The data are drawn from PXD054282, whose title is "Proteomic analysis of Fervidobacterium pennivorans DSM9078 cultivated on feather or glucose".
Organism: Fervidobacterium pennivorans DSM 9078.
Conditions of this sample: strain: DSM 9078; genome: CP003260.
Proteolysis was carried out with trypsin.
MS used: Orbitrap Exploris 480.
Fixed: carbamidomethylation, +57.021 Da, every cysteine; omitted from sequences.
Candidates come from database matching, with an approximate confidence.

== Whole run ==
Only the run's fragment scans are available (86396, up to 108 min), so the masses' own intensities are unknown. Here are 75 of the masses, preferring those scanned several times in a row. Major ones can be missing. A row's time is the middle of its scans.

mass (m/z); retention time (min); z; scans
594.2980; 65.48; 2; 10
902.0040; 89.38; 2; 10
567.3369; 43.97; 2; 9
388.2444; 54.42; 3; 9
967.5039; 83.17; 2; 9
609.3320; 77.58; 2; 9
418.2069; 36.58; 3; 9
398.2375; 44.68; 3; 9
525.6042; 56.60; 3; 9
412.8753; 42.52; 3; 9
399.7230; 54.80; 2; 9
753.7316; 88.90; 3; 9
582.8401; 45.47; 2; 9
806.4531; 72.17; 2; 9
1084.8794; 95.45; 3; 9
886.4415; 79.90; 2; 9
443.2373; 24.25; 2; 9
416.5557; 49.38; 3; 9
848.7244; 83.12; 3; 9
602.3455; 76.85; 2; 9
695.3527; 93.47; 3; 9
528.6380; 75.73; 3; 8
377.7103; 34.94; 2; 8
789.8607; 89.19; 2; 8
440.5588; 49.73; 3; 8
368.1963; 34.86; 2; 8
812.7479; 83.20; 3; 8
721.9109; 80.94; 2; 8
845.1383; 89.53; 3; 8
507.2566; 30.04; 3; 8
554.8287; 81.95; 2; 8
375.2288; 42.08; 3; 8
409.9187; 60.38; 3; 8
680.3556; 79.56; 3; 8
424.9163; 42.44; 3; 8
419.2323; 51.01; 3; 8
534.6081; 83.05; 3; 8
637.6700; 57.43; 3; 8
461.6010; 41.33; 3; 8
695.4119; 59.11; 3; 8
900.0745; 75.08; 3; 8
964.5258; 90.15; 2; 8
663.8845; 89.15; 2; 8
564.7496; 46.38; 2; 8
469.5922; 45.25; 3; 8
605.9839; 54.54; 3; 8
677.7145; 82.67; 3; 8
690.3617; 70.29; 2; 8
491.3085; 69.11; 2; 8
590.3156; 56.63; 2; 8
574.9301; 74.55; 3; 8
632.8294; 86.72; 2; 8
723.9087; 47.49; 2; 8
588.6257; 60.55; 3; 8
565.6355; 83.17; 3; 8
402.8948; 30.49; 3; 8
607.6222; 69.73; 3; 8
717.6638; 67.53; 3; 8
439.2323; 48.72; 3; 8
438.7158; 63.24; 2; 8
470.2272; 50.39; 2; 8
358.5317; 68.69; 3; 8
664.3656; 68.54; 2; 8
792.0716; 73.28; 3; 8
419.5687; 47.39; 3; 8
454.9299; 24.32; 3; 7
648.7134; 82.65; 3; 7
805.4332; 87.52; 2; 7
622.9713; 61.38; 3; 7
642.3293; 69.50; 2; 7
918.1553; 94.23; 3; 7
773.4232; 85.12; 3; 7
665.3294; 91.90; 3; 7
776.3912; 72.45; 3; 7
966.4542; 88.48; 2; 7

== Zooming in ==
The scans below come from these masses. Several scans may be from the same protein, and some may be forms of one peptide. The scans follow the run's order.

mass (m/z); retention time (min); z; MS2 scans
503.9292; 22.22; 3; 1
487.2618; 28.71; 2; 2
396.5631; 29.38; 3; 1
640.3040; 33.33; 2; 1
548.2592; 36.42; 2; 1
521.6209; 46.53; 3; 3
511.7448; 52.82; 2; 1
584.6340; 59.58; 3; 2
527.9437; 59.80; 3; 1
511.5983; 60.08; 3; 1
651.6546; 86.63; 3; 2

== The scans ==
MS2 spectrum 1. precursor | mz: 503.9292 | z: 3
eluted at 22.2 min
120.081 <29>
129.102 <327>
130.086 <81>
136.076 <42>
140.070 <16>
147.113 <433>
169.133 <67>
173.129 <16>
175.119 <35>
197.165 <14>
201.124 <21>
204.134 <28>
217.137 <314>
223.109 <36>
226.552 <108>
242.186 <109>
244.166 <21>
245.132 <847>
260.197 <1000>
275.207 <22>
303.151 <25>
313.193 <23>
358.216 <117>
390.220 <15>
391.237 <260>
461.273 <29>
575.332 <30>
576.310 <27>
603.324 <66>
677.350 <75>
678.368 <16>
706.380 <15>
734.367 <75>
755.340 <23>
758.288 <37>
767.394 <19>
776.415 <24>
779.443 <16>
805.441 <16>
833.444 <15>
Best hit: YRPSVMVTDGEKK
Conf.: very high, 98%
Other possibilities: nothing close
Explained peaks: 129.10 y1-H2O, 130.09 y1-NH3, 136.08 Imm-Y, 147.11 y1, 275.21 y2, 303.15 b2-NH3, 461.27 y4, 575.33 a5, 576.31 y5, 603.32 b5, 677.35 y6, 734.37 b6, 776.42 y7, 805.44 a7, 833.44 b7

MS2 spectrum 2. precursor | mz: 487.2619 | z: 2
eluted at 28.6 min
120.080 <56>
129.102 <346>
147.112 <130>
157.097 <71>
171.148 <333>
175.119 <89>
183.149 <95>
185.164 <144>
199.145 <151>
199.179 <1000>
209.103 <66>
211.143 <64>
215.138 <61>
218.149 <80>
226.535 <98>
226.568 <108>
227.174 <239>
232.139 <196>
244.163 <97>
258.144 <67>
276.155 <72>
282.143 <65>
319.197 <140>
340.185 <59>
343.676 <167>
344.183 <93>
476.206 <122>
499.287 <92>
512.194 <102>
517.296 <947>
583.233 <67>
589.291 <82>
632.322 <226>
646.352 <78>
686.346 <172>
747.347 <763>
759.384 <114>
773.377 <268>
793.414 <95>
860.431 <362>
Best hit: LLDDPTTAK
Conf.: very high, 98%
Other possibilities: nothing close
Explained peaks: 129.10 y1-H2O, 147.11 y1, 199.18 a2, 218.15 y2, 227.17 b2, 319.20 y3, 499.29 y5-H2O, 517.30 y5, 632.32 y6, 747.35 y7, 860.43 y8

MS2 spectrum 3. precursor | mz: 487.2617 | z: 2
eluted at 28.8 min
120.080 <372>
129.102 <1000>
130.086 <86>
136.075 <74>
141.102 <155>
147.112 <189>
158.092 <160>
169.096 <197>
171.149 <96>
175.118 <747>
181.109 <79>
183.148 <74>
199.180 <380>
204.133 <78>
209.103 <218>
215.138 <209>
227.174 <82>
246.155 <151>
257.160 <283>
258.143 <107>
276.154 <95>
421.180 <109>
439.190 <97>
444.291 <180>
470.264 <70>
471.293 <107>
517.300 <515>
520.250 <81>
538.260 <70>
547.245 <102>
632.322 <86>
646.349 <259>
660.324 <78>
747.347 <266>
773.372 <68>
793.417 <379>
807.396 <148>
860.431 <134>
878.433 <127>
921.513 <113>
Best hit: LIDDQIEK
Conf.: moderate, 80%
Other possibilities: LLDDPTTAK [very low, 10%]
Explained peaks for the first candidate: 129.10 y1-H2O, 130.09 y1-NH3, 147.11 y1, 199.18 a2, 227.17 b2, 258.14 y2-H2O, 276.15 y2, 517.30 y4, 632.32 y5, 747.35 y6, 860.43 y7

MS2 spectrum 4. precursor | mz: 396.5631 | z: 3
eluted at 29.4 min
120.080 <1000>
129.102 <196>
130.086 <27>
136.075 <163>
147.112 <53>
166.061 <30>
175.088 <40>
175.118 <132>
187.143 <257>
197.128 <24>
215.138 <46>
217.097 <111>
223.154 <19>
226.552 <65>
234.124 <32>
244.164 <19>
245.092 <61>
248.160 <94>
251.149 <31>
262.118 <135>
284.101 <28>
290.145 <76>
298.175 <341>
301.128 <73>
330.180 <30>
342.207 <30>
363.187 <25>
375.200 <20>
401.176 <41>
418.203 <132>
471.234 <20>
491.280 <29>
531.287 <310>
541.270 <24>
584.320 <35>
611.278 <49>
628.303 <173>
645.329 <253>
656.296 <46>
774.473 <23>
Best hit: YHLGLIKDTK
Conf.: high, 90%
Other possibilities: nothing close
Explained peaks: 129.10 y1-H2O, 130.09 y1-NH3, 136.08 Imm-Y, 147.11 y1, 248.16 y2, 301.13 b2, 342.21 y9³⁺, 363.19 y3, 471.23 b4, 491.28 y4, 584.32 b5, 774.47 y7

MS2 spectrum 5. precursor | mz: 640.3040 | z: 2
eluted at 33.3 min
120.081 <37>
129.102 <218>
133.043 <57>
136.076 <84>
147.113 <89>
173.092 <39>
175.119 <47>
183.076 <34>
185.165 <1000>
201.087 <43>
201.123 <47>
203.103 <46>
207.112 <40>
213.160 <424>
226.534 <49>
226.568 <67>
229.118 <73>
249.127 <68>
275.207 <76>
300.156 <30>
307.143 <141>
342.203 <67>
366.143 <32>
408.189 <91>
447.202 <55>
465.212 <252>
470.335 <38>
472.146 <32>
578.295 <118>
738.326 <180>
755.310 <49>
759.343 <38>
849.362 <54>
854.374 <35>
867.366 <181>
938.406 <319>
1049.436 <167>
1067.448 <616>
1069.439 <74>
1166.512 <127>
Best hit: IVEAECLGTCK
Conf.: very high, 99%
Other possibilities: nothing close
Explained peaks: 129.10 y1-H2O, 133.04 Imm-C(cam), 147.11 y1, 173.09 EA-CO internal, 183.08 EA-H2O internal, 185.17 a2, 201.09 EA internal, 201.12 VE-CO internal, 213.16 b2, 229.12 VE internal, 300.16 VEA internal, 307.14 y2, 342.20 b3, 408.19 y3, 447.20 y4-H2O, 465.21 y4, 578.30 y5, 738.33 y6, 849.36 y7-H2O, 867.37 y7, 938.41 y8, 1049.44 y9-H2O, 1067.45 y9, 1166.51 y10

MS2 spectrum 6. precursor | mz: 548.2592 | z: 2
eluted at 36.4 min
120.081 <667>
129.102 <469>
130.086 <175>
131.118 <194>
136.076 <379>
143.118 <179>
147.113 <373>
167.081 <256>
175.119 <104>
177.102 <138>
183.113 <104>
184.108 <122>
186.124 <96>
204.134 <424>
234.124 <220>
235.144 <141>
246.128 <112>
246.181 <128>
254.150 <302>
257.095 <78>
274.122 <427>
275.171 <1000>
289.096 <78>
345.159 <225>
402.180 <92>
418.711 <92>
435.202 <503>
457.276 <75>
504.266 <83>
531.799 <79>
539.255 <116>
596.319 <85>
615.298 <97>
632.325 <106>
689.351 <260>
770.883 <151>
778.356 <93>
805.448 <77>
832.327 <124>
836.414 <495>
Best hit: QMGFQEEVK
Conf.: very high, 99%
Other possibilities: nothing close
Explained peaks: 120.08 Imm-F, 129.10 y1-H2O, 130.09 y1-NH3, 147.11 y1, 246.18 y2, 418.71 y7²⁺, 504.27 y4, 539.26 p-H2O²⁺, 615.30 y5-NH3, 632.33 y5, 832.33 b7-H2O, 836.41 y7

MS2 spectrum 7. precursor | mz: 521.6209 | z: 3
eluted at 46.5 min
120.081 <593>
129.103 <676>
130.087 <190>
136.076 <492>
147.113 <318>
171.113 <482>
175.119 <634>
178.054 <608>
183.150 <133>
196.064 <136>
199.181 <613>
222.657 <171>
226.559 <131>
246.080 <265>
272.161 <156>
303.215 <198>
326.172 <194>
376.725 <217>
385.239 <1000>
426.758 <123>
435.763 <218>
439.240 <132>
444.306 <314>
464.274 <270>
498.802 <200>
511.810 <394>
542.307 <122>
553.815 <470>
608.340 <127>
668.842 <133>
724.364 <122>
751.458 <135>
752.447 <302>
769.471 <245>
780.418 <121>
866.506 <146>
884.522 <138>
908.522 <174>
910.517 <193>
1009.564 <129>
Best hit: LLDDPTTAKGYLQK
Conf.: high, 90%
Other possibilities: nothing close
Explained peaks: 129.10 y1-H2O, 130.09 y1-NH3, 136.08 Imm-Y, 147.11 y1, 199.18 a2, 553.82 y10²⁺, 608.34 y5, 668.84 y12²⁺, 908.52 y8, 1009.56 y9

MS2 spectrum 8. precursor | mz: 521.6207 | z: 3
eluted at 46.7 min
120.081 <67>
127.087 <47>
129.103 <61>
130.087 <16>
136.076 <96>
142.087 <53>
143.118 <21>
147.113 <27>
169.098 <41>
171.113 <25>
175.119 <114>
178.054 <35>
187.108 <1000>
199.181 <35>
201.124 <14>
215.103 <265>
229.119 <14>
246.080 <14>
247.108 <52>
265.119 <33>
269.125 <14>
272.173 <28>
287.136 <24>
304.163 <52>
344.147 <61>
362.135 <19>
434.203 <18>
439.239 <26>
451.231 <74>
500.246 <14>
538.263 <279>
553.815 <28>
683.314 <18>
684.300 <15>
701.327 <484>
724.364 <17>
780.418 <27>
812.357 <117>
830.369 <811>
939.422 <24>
Best hit: LLDDPTTAKGYLQK
Conf.: low, 60%
Other possibilities: something else [low, 40%]
Explained peaks: 129.10 y1-H2O, 130.09 y1-NH3, 136.08 Imm-Y, 147.11 y1, 199.18 a2, 553.82 y10²⁺

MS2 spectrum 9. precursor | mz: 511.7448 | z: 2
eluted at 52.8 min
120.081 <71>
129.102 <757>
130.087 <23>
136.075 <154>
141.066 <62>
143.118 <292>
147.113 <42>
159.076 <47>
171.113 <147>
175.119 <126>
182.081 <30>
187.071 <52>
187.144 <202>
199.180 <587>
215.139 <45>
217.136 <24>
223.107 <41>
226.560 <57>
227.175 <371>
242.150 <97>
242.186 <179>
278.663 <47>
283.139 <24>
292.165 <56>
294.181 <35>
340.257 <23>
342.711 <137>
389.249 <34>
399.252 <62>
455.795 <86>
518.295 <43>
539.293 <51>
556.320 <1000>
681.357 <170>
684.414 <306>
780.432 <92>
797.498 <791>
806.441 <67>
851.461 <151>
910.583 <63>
Best hit: none found

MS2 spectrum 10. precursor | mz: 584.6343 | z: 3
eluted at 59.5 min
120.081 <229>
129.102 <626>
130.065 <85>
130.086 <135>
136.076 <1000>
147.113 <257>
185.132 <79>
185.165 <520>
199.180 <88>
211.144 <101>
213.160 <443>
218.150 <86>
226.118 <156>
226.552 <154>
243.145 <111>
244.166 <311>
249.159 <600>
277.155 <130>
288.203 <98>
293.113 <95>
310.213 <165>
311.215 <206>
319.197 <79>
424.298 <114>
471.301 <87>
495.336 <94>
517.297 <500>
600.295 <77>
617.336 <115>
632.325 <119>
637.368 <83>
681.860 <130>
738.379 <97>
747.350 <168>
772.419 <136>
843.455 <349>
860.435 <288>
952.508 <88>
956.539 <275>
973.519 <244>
Compared with scan 2, the neutral mass is about 778.37 Da heavier. Shared peaks include scan 2's y1, y2, y3, y5, y6, y7 and y8.
Best hit: LYEMNKLLDDPTTAK
Conf.: very high, 99%
Other possibilities: nothing close
Explained peaks: 129.10 y1-H2O, 130.09 y1-NH3, 136.08 Imm-Y, 147.11 y1, 218.15 y2, 243.15 NK internal, 249.16 a2, 277.16 b2, 293.11 YE internal, 319.20 y3, 517.30 y5, 632.33 y6, 738.38 y13²⁺, 747.35 y7, 860.44 y8, 973.52 y9

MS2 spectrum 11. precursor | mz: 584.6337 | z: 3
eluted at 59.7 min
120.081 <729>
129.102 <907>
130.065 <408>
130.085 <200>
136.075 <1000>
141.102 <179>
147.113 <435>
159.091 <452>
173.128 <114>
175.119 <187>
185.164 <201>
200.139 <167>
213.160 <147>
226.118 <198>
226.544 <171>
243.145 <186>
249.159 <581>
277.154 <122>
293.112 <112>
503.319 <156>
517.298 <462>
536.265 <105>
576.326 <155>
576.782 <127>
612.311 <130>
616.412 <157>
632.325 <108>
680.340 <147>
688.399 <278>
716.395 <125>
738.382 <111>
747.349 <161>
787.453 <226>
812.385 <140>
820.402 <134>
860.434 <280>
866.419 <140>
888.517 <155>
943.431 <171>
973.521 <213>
Same precursor as scan 10 and at about the same time. Recurring here: scan 10's b2, y1, y5, y6, y7, y8 and y9.
Best hit: LYEMNKLLDDPTTAK
Conf.: very high, 99%
Other possibilities: nothing close
Explained peaks: 129.10 y1-H2O, 130.09 y1-NH3, 136.08 Imm-Y, 147.11 y1, 200.14 y2-H2O, 249.16 a2, 277.15 b2, 517.30 y5, 632.33 y6, 747.35 y7, 860.43 y8, 973.52 y9

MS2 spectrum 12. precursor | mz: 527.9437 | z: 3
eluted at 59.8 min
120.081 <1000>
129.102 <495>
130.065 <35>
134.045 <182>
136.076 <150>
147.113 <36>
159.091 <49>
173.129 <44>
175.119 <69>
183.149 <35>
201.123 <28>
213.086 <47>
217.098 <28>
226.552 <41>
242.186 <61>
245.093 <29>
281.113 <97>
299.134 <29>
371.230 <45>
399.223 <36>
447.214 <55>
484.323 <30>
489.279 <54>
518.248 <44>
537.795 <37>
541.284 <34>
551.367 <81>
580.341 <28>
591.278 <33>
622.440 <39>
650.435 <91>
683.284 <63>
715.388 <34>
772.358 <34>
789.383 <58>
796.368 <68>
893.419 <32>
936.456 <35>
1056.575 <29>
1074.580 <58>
Best hit: LKELKPDYSINFD
Conf.: moderate, 75%
Other possibilities: something else [very low, 25%]
Explained peaks: 120.08 Imm-F, 134.05 y1, 136.08 Imm-Y, 173.13 SI-CO internal, 201.12 SI internal, 213.09 PD internal, 242.19 b2, 281.11 y2, 371.23 b3, 537.80 b9²⁺, 1056.58 b9-H2O, 1074.58 b9

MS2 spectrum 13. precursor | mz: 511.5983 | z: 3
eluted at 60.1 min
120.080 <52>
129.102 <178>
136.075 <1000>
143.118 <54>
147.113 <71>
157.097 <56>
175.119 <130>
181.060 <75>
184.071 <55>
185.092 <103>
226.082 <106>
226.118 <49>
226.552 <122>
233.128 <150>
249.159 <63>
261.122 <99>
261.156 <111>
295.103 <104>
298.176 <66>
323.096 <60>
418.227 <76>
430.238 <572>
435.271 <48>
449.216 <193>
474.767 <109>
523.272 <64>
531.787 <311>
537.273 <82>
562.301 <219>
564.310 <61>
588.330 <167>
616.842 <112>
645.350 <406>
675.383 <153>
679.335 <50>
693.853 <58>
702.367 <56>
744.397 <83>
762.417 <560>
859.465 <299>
Best hit: ENGGLNIRDEFLR
Conf.: very high, 99%
Other possibilities: nothing close
Explained peaks: 120.08 Imm-F, 175.12 y1, 226.08 b2-H2O, 418.23 y6²⁺, 435.27 y3, 474.77 y7²⁺, 523.27 y8-NH3²⁺, 531.79 y8²⁺, 564.31 y4, 588.33 y9²⁺, 616.84 y10²⁺, 645.35 y11²⁺, 679.34 y5, 693.85 y12-NH3²⁺, 702.37 y12²⁺
Apparently also in the isolation window: YPSLLGMNK (2+), giving 147.11 y1, 261.12 b2, 261.16 y2, 449.22 y4, 562.30 y5, 675.38 y6, 762.42 y7, 859.47 y8

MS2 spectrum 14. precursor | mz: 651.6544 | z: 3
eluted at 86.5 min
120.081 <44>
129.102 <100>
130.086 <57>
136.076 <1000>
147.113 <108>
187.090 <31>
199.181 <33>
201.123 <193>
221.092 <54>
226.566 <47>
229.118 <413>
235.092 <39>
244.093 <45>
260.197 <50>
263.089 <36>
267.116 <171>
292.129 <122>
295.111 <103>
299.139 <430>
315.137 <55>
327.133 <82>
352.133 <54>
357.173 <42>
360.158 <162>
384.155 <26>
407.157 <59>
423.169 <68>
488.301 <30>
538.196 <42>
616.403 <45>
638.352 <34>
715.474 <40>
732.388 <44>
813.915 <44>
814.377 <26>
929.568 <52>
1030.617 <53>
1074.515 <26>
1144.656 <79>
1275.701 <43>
Best hit: YYYGMMNTDVVKDILK
Conf.: very high, 99%
Other possibilities: nothing close
Explained peaks: 129.10 y1-H2O, 130.09 y1-NH3, 136.08 Imm-Y, 147.11 y1, 201.12 DI-CO internal, 221.09 YG internal, 229.12 DI internal, 235.09 MM-CO internal, 260.20 y2, 263.09 MM internal, 299.14 a2, 327.13 b2, 352.13 YGM internal, 384.16 YYG internal, 616.40 y5, 638.35 y11²⁺, 715.47 y6, 732.39 y13²⁺, 813.92 y14²⁺, 929.57 y8, 1030.62 y9, 1144.66 y10, 1275.70 y11

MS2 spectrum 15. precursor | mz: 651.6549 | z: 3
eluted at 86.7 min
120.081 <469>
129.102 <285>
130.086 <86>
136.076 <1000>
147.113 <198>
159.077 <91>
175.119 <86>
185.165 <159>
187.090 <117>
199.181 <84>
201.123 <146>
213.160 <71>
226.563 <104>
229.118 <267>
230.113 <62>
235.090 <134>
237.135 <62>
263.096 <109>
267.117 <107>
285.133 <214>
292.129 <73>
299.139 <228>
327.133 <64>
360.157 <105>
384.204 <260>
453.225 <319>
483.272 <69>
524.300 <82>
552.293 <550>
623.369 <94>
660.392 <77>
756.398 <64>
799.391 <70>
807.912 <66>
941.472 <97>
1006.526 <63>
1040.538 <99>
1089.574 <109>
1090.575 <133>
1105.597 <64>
Best hit: YYYGMMNTDVVKDILK
Conf.: low, 60%
Other possibilities: something else [low, 40%]
Explained peaks: 129.10 y1-H2O, 130.09 y1-NH3, 136.08 Imm-Y, 147.11 y1, 299.14 a2, 327.13 b2

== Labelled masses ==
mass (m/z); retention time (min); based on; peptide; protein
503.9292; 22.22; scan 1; YRPSVMVTDGEKK; NADH:ubiquinone oxidoreductase 24 kD subunit (H9UCH7)
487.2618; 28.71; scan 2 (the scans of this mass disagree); LLDDPTTAK; PpiC domain-containing protein (H9UDF2)
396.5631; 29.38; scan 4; YHLGLIKDTK; NADH:ubiquinone oxidoreductase 24 kD subunit (H9UCH7)
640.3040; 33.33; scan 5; IVEAECLGTCK; NADH:ubiquinone oxidoreductase 24 kD subunit (H9UCH7)
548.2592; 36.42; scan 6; QMGFQEEVK; NADH:ubiquinone oxidoreductase 24 kD subunit (H9UCH7)
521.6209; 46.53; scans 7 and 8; LLDDPTTAKGYLQK; PpiC domain-containing protein (H9UDF2)
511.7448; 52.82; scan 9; not assigned; -
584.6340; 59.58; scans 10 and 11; LYEMNKLLDDPTTAK; PpiC domain-containing protein (H9UDF2)
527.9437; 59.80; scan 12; LKELKPDYSINFD (uncertain); PpiC domain-containing protein (H9UDF2), if the peptide is right
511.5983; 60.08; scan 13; ENGGLNIRDEFLR; NADH:ubiquinone oxidoreductase 24 kD subunit (H9UCH7)
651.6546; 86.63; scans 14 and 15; YYYGMMNTDVVKDILK; NADH:ubiquinone oxidoreductase 24 kD subunit (H9UCH7)

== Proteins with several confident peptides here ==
- Scans 1, 4, 5, 6, 13 and 14: 6 peptides of NADH:ubiquinone oxidoreductase 24 kD subunit (Ferpe_1119, H9UCH7). These scans cover residues 14-26 and 30-88 of its 101 residues. Scan 15 may belong here too.
- Scans 2, 7, 10 and 11: 3 peptides of PpiC domain-containing protein (Ferpe_1476, H9UDF2). These scans cover residues 497-516 of its 571 residues. Scans 8 and 12 may belong here too.